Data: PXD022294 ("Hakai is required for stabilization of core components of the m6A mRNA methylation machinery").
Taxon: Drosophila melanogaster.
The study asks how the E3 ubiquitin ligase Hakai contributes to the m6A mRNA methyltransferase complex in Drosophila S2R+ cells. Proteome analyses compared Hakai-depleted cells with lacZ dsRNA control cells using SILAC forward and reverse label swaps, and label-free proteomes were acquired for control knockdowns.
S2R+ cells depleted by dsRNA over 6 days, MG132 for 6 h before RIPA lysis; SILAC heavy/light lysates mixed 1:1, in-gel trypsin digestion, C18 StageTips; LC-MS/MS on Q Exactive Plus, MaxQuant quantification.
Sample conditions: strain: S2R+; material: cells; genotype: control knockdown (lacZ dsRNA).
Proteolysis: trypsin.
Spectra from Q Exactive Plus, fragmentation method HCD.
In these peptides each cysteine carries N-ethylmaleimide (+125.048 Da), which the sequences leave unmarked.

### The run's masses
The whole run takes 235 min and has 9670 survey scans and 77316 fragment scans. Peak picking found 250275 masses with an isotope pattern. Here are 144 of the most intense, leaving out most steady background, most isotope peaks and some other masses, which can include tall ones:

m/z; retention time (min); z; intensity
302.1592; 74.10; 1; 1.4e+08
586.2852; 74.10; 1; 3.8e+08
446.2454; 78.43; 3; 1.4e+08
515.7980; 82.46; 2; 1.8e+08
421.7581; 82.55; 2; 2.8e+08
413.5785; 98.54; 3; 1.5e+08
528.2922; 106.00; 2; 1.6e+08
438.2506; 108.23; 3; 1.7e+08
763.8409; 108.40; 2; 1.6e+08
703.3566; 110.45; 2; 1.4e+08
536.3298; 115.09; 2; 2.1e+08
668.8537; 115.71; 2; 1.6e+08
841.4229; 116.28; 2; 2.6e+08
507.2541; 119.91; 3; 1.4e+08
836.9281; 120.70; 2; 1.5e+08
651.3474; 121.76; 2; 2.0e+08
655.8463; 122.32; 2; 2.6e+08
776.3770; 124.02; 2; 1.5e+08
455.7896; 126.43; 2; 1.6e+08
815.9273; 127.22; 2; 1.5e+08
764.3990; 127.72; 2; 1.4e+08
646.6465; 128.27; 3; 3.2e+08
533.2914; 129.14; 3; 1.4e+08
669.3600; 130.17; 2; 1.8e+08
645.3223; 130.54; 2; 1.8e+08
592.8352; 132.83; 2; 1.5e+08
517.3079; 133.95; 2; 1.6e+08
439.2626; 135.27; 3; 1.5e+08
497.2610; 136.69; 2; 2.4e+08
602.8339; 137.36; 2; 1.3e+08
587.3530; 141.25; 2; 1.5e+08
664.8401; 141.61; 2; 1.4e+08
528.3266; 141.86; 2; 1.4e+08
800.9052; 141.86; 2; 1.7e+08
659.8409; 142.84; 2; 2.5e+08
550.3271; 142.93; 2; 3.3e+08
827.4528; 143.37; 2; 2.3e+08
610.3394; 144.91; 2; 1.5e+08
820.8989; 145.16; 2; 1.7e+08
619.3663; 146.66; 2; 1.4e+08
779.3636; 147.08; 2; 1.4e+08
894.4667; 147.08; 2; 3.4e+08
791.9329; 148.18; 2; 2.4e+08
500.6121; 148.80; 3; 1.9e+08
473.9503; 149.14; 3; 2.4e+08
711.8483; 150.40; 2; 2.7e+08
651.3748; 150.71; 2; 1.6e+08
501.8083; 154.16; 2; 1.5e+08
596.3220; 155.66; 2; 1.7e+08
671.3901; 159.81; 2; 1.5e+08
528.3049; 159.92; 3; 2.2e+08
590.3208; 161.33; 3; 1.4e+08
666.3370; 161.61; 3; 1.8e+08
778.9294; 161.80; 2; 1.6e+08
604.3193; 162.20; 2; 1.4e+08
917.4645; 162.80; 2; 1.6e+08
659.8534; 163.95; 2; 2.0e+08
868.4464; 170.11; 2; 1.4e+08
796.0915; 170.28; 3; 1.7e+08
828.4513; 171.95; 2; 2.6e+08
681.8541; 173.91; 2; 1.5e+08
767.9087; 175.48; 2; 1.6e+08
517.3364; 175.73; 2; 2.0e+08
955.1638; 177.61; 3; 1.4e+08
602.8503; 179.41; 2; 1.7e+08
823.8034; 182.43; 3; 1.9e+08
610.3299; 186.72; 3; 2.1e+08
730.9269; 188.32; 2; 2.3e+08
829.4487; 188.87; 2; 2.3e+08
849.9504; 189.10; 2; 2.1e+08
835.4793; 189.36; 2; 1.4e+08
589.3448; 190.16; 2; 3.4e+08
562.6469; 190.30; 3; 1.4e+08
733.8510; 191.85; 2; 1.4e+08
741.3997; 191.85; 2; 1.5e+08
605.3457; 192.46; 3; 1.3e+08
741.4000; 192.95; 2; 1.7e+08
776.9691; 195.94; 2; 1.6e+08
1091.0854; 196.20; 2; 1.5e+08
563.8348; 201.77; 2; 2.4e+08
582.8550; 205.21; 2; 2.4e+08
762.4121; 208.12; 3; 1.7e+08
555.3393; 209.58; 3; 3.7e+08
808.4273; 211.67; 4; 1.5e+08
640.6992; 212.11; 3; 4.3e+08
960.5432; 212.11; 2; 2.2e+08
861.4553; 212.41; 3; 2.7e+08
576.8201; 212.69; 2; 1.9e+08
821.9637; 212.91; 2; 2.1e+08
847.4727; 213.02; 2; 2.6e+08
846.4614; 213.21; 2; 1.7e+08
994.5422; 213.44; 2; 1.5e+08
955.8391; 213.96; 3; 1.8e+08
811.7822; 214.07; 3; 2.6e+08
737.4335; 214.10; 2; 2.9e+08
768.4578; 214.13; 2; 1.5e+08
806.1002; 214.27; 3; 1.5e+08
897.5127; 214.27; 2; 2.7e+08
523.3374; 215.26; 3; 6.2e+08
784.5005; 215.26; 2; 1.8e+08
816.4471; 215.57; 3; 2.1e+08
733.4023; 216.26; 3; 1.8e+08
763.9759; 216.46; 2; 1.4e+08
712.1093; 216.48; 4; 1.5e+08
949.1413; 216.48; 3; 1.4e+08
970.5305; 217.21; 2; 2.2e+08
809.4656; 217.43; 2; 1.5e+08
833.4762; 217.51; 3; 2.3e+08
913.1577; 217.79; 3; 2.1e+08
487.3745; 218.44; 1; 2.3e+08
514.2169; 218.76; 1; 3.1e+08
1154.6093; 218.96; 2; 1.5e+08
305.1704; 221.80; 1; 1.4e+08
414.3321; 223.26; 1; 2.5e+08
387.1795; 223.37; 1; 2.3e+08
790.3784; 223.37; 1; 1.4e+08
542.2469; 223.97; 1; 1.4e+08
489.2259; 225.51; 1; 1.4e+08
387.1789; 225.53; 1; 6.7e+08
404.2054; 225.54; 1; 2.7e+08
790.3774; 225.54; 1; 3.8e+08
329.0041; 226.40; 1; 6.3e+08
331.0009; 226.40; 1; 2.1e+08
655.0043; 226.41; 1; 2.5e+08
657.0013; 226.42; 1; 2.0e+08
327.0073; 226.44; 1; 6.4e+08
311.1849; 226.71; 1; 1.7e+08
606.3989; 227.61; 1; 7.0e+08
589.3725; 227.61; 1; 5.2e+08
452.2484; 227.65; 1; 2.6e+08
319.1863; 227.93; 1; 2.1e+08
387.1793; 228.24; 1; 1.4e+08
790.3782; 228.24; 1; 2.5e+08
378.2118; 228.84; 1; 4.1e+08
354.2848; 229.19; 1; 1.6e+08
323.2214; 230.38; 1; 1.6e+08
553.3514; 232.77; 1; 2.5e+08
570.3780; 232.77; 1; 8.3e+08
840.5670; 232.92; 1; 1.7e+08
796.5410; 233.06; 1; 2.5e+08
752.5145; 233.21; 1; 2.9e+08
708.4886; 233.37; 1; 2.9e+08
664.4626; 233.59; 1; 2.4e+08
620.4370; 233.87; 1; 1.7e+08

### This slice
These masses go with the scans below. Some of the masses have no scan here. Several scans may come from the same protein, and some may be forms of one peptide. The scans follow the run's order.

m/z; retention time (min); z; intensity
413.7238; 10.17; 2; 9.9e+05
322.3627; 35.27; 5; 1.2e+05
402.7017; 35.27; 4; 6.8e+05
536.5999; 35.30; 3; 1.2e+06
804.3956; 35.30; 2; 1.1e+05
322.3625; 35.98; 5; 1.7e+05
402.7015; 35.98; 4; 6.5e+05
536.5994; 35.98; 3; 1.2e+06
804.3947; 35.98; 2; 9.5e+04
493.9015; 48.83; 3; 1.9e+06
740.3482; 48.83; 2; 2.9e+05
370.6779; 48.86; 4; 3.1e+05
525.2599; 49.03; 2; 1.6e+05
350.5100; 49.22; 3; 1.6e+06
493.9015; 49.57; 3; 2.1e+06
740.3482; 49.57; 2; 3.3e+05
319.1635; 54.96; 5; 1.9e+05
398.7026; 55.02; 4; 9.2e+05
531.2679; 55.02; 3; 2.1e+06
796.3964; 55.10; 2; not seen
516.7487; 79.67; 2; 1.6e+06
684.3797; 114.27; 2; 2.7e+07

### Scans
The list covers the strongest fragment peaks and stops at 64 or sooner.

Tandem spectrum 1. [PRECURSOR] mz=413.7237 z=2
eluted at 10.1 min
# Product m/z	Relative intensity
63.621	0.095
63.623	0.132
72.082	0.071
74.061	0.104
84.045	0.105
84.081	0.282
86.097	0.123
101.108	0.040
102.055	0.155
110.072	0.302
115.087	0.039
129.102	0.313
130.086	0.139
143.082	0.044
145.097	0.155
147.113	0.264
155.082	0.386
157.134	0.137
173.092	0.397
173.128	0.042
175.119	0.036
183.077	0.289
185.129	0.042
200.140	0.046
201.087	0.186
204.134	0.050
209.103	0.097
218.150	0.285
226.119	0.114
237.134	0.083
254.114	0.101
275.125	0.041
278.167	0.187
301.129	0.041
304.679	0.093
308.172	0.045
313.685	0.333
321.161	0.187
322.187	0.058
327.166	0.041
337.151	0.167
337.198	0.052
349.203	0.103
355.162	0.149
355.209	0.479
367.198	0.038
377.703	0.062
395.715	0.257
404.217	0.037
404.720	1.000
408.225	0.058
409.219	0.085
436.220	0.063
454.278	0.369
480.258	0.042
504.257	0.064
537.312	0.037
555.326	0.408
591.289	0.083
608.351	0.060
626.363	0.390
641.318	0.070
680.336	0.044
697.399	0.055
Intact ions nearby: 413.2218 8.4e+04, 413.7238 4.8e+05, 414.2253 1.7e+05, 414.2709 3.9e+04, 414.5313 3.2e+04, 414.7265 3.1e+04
Candidate: EAATVHAK (high, 99%)
From: LD15904p (pzg, Q9VP57)
Identified fragments: {"72.08": "imm. V", "74.06": "imm. T", "84.05": "imm. E-H2O", "84.08": "imm. K-NH3", "101.11": "imm. K", "102.06": "a1", "110.07": "imm. H", "115.09": "internal AA-CO", "129.10": "y1-H2O", "130.09": "y1-NH3", "143.08": "internal AA", "147.11": "y1", "173.09": "a2", "183.08": "b2-H2O", "200.14": "y2-H2O", "201.09": "b2", "209.10": "internal HA", "218.15": "y2", "237.13": "internal VH", "254.11": "b3-H2O", "278.17": "y5^2", "304.68": "y6-H2O^2", "308.17": "internal VHA", "313.69": "y6^2", "337.20": "y3-H2O", "349.20": "y7^2", "355.16": "b4-H2O", "355.21": "y3", "404.72": "prec-H2O^2", "409.22": "internal ATVH", "454.28": "y4", "537.31": "y5-H2O", "555.33": "y5", "591.29": "b6-H2O", "608.35": "y6-H2O", "626.36": "y6", "680.34": "b7", "697.40": "y7"}

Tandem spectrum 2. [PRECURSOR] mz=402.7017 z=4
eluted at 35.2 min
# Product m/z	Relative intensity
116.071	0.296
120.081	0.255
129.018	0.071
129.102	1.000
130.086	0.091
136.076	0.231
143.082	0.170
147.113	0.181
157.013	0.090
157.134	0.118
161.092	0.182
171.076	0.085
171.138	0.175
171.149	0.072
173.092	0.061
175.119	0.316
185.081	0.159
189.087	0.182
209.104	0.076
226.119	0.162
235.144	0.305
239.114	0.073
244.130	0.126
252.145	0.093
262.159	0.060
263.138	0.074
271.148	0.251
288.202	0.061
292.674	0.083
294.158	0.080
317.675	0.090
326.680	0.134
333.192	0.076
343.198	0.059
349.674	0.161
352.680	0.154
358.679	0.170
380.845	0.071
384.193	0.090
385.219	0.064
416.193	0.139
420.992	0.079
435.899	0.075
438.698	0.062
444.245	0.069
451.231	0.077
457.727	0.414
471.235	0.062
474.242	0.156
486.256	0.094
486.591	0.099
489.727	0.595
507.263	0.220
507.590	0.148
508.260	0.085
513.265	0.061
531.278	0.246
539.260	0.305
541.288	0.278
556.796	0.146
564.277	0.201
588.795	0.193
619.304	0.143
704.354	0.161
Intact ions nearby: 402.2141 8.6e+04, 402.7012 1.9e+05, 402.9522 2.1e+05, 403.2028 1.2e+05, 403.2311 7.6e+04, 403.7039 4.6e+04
Candidate: STDKVVFDEHM(ox)RK (high, 99%)
From: LD15904p (pzg, Q9VP57)
Identified fragments: {"120.08": "imm. F", "129.10": "y1-H2O", "130.09": "y1-NH3", "147.11": "y1", "161.09": "a2", "171.08": "b2-H2O", "189.09": "b2", "262.16": "y4-CH4SO^2", "294.16": "y4^2", "326.68": "y5-CH4SO^2", "343.20": "internal DKV", "349.67": "y5-H2O^2", "358.68": "y5^2", "384.19": "y6-CH4SO^2", "416.19": "y6^2", "444.25": "internal TDKV", "457.73": "y7-CH4SO^2", "489.73": "y7^2", "507.26": "y8-CH4SO^2", "507.59": "y12^3", "513.27": "b5-H2O", "531.28": "b5", "539.26": "y8^2", "556.80": "y9-CH4SO^2", "588.80": "y9^2"}

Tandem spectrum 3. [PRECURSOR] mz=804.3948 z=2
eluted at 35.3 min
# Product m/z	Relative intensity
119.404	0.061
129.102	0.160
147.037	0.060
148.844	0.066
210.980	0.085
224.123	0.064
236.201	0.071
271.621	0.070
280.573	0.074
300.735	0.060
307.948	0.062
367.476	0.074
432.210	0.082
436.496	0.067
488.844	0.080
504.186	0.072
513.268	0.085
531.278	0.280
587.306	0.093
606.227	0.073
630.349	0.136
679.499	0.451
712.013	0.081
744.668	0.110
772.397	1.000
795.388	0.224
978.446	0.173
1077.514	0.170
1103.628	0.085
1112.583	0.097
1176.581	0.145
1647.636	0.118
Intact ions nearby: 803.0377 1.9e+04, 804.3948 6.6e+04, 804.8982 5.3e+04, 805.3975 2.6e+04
Candidate: STDKVVFDEHM(ox)RK (fairly high, 90%)
From: LD15904p (pzg, Q9VP57)
Identified fragments: {"129.10": "y1-H2O", "432.21": "b4", "513.27": "b5-H2O", "531.28": "b5", "587.31": "y4", "630.35": "b6", "772.40": "prec-CH4SO^2", "795.39": "prec-H2O^2", "978.45": "y7", "1077.51": "y8", "1112.58": "y9-CH4SO", "1176.58": "y9"}

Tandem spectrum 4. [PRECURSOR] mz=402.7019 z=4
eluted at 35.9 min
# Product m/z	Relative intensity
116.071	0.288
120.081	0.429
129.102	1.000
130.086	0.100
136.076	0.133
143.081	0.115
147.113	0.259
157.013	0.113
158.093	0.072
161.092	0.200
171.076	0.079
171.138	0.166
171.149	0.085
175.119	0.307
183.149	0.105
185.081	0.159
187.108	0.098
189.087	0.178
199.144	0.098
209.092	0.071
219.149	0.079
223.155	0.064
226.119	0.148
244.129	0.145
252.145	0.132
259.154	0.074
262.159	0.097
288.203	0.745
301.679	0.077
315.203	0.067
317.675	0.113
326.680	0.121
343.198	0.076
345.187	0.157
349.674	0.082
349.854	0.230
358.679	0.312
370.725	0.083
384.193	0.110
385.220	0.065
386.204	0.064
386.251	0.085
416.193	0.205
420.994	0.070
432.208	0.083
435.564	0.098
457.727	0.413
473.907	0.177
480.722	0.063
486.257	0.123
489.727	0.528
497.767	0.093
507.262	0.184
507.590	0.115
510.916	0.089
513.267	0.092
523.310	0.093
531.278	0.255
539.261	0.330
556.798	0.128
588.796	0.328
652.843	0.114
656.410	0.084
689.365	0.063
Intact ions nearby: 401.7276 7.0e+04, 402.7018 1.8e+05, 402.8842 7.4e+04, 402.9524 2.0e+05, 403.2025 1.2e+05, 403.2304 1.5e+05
Same precursor as scan 2. Shared peaks include scan 2's b5, y1, y5^2, y6^2, y7^2, y8^2, y9^2 and y12^3.
Candidate: STDKVVFDEHM(ox)RK (high, 99%)
From: LD15904p (pzg, Q9VP57)
Identified fragments: {"120.08": "imm. F", "129.10": "y1-H2O", "130.09": "y1-NH3", "147.11": "y1", "161.09": "a2", "171.08": "b2-H2O", "189.09": "b2", "326.68": "y5-CH4SO^2", "343.20": "internal DKV", "349.67": "y5-H2O^2", "358.68": "y5^2", "384.19": "y6-CH4SO^2", "386.25": "y3-CH4SO", "416.19": "y6^2", "432.21": "b4", "435.56": "y10^3", "457.73": "y7-CH4SO^2", "473.91": "y11^3", "480.72": "y7-H2O^2", "489.73": "y7^2", "507.26": "y8-CH4SO^2", "507.59": "y12^3", "513.27": "b5-H2O", "523.31": "y4-CH4SO", "531.28": "b5", "539.26": "y8^2", "556.80": "y9-CH4SO^2", "588.80": "y9^2", "652.84": "y10^2"}

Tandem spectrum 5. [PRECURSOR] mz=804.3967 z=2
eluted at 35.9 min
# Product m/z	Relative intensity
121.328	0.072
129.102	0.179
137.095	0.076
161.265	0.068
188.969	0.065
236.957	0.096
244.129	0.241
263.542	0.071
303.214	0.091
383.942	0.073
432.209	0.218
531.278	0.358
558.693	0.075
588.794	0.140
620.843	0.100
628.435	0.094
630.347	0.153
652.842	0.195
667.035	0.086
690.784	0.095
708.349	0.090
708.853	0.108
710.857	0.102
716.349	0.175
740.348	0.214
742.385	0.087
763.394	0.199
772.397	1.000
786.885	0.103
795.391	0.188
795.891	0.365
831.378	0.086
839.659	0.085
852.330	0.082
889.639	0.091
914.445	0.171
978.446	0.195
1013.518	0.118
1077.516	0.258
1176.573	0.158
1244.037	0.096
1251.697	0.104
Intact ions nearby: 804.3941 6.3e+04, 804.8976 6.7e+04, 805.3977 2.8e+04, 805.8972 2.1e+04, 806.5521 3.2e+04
The same neutral mass as scan 4, in a different charge state and at about the same time. Shared peaks include scan 4's b4, b5, y9^2 and y10^2.
Candidate: STDKVVFDEHM(ox)RK (high, 99%)
From: LD15904p (pzg, Q9VP57)
Identified fragments: {"129.10": "y1-H2O", "303.21": "y2", "432.21": "b4", "531.28": "b5", "588.79": "y9^2", "620.84": "y10-CH4SO^2", "630.35": "b6", "652.84": "y10^2", "716.35": "y5", "772.40": "prec-CH4SO^2", "795.39": "prec-H2O^2", "831.38": "y6", "914.45": "y7-CH4SO", "978.45": "y7", "1013.52": "y8-CH4SO", "1077.52": "y8", "1176.57": "y9"}

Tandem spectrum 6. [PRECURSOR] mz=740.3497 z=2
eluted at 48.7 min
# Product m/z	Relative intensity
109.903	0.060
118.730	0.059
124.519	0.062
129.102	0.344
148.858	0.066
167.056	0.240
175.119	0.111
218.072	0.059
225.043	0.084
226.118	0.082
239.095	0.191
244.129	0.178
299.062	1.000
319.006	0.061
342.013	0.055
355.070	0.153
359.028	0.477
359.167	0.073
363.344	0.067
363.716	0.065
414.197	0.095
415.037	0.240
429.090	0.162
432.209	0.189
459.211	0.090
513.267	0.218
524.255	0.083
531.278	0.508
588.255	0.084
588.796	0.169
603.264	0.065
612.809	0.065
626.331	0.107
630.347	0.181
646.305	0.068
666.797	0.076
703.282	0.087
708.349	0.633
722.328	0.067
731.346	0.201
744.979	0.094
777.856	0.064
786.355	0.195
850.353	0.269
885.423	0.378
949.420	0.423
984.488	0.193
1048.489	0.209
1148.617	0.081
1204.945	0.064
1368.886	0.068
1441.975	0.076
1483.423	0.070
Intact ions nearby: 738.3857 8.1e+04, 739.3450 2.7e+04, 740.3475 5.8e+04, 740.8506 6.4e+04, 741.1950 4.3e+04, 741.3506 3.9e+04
Compared with scan 3, this peptide measures about 128.09 Da lighter. Shared peaks include that scan's b4, b5 and b6. Shifted by that mass: that scan's y4 to 459.21 (y3 here), y7 to 850.35 (y6 here), y8 to 949.42 (y7 here), y9 to 1048.49 (y8 here).
Candidate: STDKVVFDEHM(ox)R (high, 99%)
From: LD15904p (pzg, Q9VP57)
Identified fragments: {"175.12": "y1", "414.20": "b4-H2O", "432.21": "b4", "459.21": "y3", "513.27": "b5-H2O", "524.26": "y4-CH4SO", "531.28": "b5", "588.26": "y4", "588.80": "y9^2", "630.35": "b6", "646.31": "y10^2", "703.28": "y5", "708.35": "prec-CH4SO^2", "731.35": "prec-H2O^2", "786.36": "y6-CH4SO", "850.35": "y6", "885.42": "y7-CH4SO", "949.42": "y7", "984.49": "y8-CH4SO", "1048.49": "y8"}

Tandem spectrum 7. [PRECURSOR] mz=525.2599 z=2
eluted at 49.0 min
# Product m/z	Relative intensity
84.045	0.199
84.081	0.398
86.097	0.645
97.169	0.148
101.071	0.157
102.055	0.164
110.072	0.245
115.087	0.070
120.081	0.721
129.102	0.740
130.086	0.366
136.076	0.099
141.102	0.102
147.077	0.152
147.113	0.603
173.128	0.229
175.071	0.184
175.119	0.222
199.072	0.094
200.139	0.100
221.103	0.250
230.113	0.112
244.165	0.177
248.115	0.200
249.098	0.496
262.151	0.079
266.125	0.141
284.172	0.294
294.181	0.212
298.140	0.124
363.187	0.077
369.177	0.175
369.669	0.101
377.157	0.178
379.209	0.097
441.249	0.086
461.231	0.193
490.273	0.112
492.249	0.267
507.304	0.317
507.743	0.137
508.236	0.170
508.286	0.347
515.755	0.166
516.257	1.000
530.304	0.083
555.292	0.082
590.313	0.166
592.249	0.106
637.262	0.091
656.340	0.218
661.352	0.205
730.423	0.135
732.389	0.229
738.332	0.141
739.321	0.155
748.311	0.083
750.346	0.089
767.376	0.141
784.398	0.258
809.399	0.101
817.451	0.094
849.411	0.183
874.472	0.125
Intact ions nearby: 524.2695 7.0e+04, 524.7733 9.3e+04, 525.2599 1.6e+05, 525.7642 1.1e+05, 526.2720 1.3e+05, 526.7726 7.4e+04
Candidate: QHQTNFFK (high, 99%)
From: LD15904p (pzg, Q9VP57)
Identified fragments: {"84.05": "imm. Q-NH3", "84.08": "imm. K-NH3", "101.07": "a1", "110.07": "imm. H", "120.08": "imm. F", "129.10": "y1-H2O", "130.09": "y1-NH3", "147.11": "y1", "230.11": "internal QT", "249.10": "b2-NH3", "266.13": "b2", "294.18": "y2", "369.67": "b6-H2O^2", "377.16": "b3-NH3", "441.25": "y3", "461.23": "y7^2", "516.26": "prec-H2O^2", "555.29": "y4", "592.25": "b5-NH3", "656.34": "y5", "738.33": "b6-H2O", "739.32": "b6-NH3", "767.38": "y6-NH3", "784.40": "y6"}

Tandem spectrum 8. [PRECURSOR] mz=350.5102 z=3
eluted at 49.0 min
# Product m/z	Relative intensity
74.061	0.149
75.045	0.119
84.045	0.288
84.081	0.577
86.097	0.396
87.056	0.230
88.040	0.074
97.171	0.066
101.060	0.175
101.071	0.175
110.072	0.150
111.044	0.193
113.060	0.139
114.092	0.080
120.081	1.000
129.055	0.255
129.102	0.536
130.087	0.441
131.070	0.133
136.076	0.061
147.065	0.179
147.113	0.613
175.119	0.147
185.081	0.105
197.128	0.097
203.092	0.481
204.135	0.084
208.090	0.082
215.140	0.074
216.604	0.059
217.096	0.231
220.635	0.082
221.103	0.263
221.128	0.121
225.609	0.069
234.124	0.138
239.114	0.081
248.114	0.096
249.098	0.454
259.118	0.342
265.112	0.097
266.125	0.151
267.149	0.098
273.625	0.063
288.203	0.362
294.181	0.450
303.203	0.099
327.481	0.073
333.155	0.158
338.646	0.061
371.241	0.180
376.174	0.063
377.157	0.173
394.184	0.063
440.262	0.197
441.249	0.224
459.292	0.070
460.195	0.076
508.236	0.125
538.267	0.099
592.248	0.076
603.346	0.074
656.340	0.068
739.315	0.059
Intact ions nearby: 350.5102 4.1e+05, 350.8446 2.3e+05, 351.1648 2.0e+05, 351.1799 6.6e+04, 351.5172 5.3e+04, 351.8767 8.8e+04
Same neutral mass as scan 7, in a different charge state and at about the same time. Shared peaks include that scan's b2, y1, y2, y3 and y5.
Candidate: QHQTNFFK (high, 99%)
From: LD15904p (pzg, Q9VP57)
Identified fragments: {"74.06": "y1^2", "84.05": "imm. Q-NH3", "84.08": "imm. K-NH3", "87.06": "imm. N", "101.07": "a1", "110.07": "imm. H", "120.08": "imm. F", "129.10": "y1-H2O", "130.09": "y1-NH3", "147.11": "y1", "221.13": "y3^2", "239.11": "b4-H2O^2", "248.11": "b2-H2O", "249.10": "b2-NH3", "266.13": "b2", "294.18": "y2", "376.17": "b3-H2O", "377.16": "b3-NH3", "394.18": "b3", "441.25": "y3", "538.27": "y4-NH3", "592.25": "b5-NH3", "656.34": "y5", "739.32": "b6-NH3"}

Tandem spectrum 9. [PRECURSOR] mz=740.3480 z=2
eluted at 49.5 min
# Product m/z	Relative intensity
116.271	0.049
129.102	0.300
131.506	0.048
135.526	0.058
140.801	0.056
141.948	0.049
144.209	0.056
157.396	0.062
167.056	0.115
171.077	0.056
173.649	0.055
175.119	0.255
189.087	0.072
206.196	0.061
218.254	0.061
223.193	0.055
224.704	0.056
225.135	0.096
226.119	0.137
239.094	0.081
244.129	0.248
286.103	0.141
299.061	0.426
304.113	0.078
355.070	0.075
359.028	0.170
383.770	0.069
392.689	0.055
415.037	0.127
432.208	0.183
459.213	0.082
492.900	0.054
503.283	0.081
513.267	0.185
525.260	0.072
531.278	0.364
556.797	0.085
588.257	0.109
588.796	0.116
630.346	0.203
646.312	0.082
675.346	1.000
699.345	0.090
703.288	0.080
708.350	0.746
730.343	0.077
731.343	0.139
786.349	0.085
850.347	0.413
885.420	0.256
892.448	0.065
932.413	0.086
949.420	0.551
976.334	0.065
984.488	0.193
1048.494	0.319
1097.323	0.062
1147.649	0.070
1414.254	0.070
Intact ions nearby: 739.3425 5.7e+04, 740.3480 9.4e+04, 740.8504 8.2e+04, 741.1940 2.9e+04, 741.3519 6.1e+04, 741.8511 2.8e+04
The same precursor as scan 6. The peaks in common include scan 6's y3, y4, y5, y6, y7, y8, y9^2 and y10^2.
Candidate: STDKVVFDEHM(ox)R (high, 99%)
From: LD15904p (pzg, Q9VP57)
Identified fragments: {"171.08": "b2-H2O", "175.12": "y1", "189.09": "b2", "286.10": "b3-H2O", "304.11": "b3", "432.21": "b4", "459.21": "y3", "503.28": "a5", "513.27": "b5-H2O", "531.28": "b5", "556.80": "y9-CH4SO^2", "588.26": "y4", "588.80": "y9^2", "630.35": "b6", "646.31": "y10^2", "703.29": "y5", "708.35": "prec-CH4SO^2", "731.34": "prec-H2O^2", "786.35": "y6-CH4SO", "850.35": "y6", "885.42": "y7-CH4SO", "892.45": "b8", "949.42": "y7", "984.49": "y8-CH4SO", "1048.49": "y8"}

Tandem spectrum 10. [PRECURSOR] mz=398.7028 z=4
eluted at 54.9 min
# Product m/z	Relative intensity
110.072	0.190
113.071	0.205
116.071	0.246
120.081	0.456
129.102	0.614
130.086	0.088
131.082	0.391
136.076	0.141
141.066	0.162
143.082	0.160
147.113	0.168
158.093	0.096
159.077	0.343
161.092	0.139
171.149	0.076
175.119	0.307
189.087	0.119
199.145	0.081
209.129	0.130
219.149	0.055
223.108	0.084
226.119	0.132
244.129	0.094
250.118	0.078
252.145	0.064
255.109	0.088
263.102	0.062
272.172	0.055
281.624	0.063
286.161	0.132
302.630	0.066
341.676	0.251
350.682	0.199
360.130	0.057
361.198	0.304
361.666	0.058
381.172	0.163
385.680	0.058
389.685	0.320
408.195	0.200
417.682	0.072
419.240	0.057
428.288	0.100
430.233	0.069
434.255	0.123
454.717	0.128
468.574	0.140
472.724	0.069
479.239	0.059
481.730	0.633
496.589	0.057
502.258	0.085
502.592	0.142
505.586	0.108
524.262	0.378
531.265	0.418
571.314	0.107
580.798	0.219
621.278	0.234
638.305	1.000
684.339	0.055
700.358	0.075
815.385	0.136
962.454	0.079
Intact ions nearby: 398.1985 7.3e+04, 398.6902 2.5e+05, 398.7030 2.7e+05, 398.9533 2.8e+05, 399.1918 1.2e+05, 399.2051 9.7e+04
Relative to scan 2, this peptide measures about 16.00 Da lighter. Shared peaks include scan 2's b2 and y1. Shifted by that mass, divided by the ion's charge: that scan's y4^2 to 286.16, y5^2 to 350.68, y6^2 to 408.20, y7^2 to 481.73, y8^2 to 531.27.
Candidate: STDKVVFDEHMRK (high, 99%)
From: LD15904p (pzg, Q9VP57)
Identified fragments: {"110.07": "imm. H", "120.08": "imm. F", "129.10": "y1-H2O", "130.09": "y1-NH3", "147.11": "y1", "161.09": "a2", "189.09": "b2", "286.16": "y4^2", "341.68": "y5-H2O^2", "350.68": "y5^2", "408.20": "y6^2", "430.23": "y10^3", "434.26": "y3", "468.57": "y11^3", "472.72": "y7-H2O^2", "481.73": "y7^2", "502.26": "y12^3", "502.59": "y12^3+i", "531.27": "y8^2", "571.31": "y4", "580.80": "y9^2", "700.36": "y5", "815.39": "y6", "962.45": "y7"}

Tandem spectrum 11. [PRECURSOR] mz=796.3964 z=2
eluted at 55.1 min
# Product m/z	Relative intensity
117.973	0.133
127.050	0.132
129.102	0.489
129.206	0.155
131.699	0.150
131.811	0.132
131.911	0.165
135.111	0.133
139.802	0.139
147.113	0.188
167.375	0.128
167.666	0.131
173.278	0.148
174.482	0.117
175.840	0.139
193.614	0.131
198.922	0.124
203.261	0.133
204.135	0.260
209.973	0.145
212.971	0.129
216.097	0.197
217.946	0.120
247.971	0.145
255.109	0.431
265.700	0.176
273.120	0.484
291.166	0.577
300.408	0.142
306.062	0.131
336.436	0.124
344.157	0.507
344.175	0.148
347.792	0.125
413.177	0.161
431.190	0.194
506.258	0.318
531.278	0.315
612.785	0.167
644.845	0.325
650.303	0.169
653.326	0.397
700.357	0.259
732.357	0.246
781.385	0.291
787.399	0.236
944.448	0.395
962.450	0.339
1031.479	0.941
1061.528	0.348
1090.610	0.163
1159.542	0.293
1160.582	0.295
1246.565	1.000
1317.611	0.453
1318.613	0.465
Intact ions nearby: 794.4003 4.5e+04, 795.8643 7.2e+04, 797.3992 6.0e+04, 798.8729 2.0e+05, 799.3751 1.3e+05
The same neutral mass as scan 10, in a different charge state and at about the same time. The peaks in common include that scan's y1, y5 and y7.
Candidate: STDKVVFDEHMRK (high, 99%)
From: LD15904p (pzg, Q9VP57)
Identified fragments: {"129.10": "y1-H2O", "147.11": "y1", "531.28": "b5", "644.85": "y10^2", "700.36": "y5", "787.40": "prec-H2O^2", "944.45": "y7-H2O", "962.45": "y7", "1061.53": "y8", "1160.58": "y9"}
Probable co-eluting peptide: GSQASQSYQFSQSGK, 2+, precursor 795.36. Ions: y2 204.14, b3 273.12, y3 291.17, b4 344.16, b5 431.19, y5 506.26, y6 653.33, y7 781.39, y9 1031.48, y10 1159.54, y11 1246.57, y12 1317.61

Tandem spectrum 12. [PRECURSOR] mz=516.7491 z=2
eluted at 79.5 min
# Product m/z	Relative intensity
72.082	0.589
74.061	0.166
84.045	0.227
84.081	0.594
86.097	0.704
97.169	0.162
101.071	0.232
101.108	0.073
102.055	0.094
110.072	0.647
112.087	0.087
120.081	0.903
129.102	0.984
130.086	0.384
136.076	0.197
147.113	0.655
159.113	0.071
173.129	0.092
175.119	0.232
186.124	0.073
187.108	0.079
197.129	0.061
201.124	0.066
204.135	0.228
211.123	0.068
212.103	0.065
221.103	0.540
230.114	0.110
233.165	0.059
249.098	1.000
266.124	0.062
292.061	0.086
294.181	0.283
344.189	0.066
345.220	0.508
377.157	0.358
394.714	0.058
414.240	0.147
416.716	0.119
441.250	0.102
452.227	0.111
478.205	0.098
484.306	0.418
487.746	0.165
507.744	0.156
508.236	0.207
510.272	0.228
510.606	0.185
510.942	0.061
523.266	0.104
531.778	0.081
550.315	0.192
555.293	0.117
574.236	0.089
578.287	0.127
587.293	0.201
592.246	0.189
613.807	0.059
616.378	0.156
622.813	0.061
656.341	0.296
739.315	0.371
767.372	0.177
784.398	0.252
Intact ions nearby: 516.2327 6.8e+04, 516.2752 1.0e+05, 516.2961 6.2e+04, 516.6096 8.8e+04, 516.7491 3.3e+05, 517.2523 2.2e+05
Compared with scan 7, this peptide measures about 17.02 Da lighter. The peaks in common include scan 7's y1, y2, y3, y4, y5 and y6. Shifted by that mass: that scan's b2 to 249.10.
Candidate: (pyro)-QHQTNFFK (high, 99%)
From: LD15904p (pzg, Q9VP57)
Identified fragments: {"74.06": "imm. T", "84.05": "a1", "84.08": "imm. K-NH3", "101.07": "imm. Q", "101.11": "imm. K", "110.07": "imm. H", "120.08": "imm. F", "129.10": "y1-H2O", "130.09": "y1-NH3", "147.11": "y1", "212.10": "internal QT-H2O", "221.10": "a2", "230.11": "internal QT", "249.10": "b2", "266.12": "internal HQ", "294.18": "y2", "377.16": "b3", "441.25": "y3", "452.23": "y7-H2O^2", "478.21": "b4", "507.74": "prec-H2O^2", "508.24": "prec-NH3^2", "555.29": "y4", "574.24": "b5-H2O", "592.25": "b5", "656.34": "y5", "739.32": "b6", "767.37": "y6-NH3", "784.40": "y6"}

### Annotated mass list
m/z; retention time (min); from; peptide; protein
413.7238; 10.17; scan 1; EAATVHAK; pzg
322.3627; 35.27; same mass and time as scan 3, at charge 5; STDKVVFDEHM(ox)RK; pzg
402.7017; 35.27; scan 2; STDKVVFDEHM(ox)RK; pzg
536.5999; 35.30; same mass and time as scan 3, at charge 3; STDKVVFDEHM(ox)RK; pzg
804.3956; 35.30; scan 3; STDKVVFDEHM(ox)RK; pzg
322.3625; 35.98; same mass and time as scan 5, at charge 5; STDKVVFDEHM(ox)RK; pzg
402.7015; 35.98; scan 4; STDKVVFDEHM(ox)RK; pzg
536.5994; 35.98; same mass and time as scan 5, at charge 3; STDKVVFDEHM(ox)RK; pzg
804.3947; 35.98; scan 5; STDKVVFDEHM(ox)RK; pzg
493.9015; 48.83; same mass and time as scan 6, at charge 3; STDKVVFDEHM(ox)R; pzg
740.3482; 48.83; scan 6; STDKVVFDEHM(ox)R; pzg
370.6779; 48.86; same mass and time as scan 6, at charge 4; STDKVVFDEHM(ox)R; pzg
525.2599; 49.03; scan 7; QHQTNFFK; pzg
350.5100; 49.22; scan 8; QHQTNFFK; pzg
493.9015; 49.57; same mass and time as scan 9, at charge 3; STDKVVFDEHM(ox)R; pzg
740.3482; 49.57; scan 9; STDKVVFDEHM(ox)R; pzg
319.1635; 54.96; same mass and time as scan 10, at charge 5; STDKVVFDEHMRK; pzg
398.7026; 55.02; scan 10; STDKVVFDEHMRK; pzg
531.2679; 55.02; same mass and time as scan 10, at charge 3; STDKVVFDEHMRK; pzg
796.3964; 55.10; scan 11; STDKVVFDEHMRK; pzg
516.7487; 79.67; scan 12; (pyro)-QHQTNFFK; pzg
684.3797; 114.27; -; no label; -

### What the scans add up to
- Scans 1, 2, 3, 4, 5, 6, 7, 8, 9, 10, 11 and 12: 4 peptides of LD15904p (pzg, Q9VP57). These scans cover residues 367-379 and 401-416 of its 996 residues.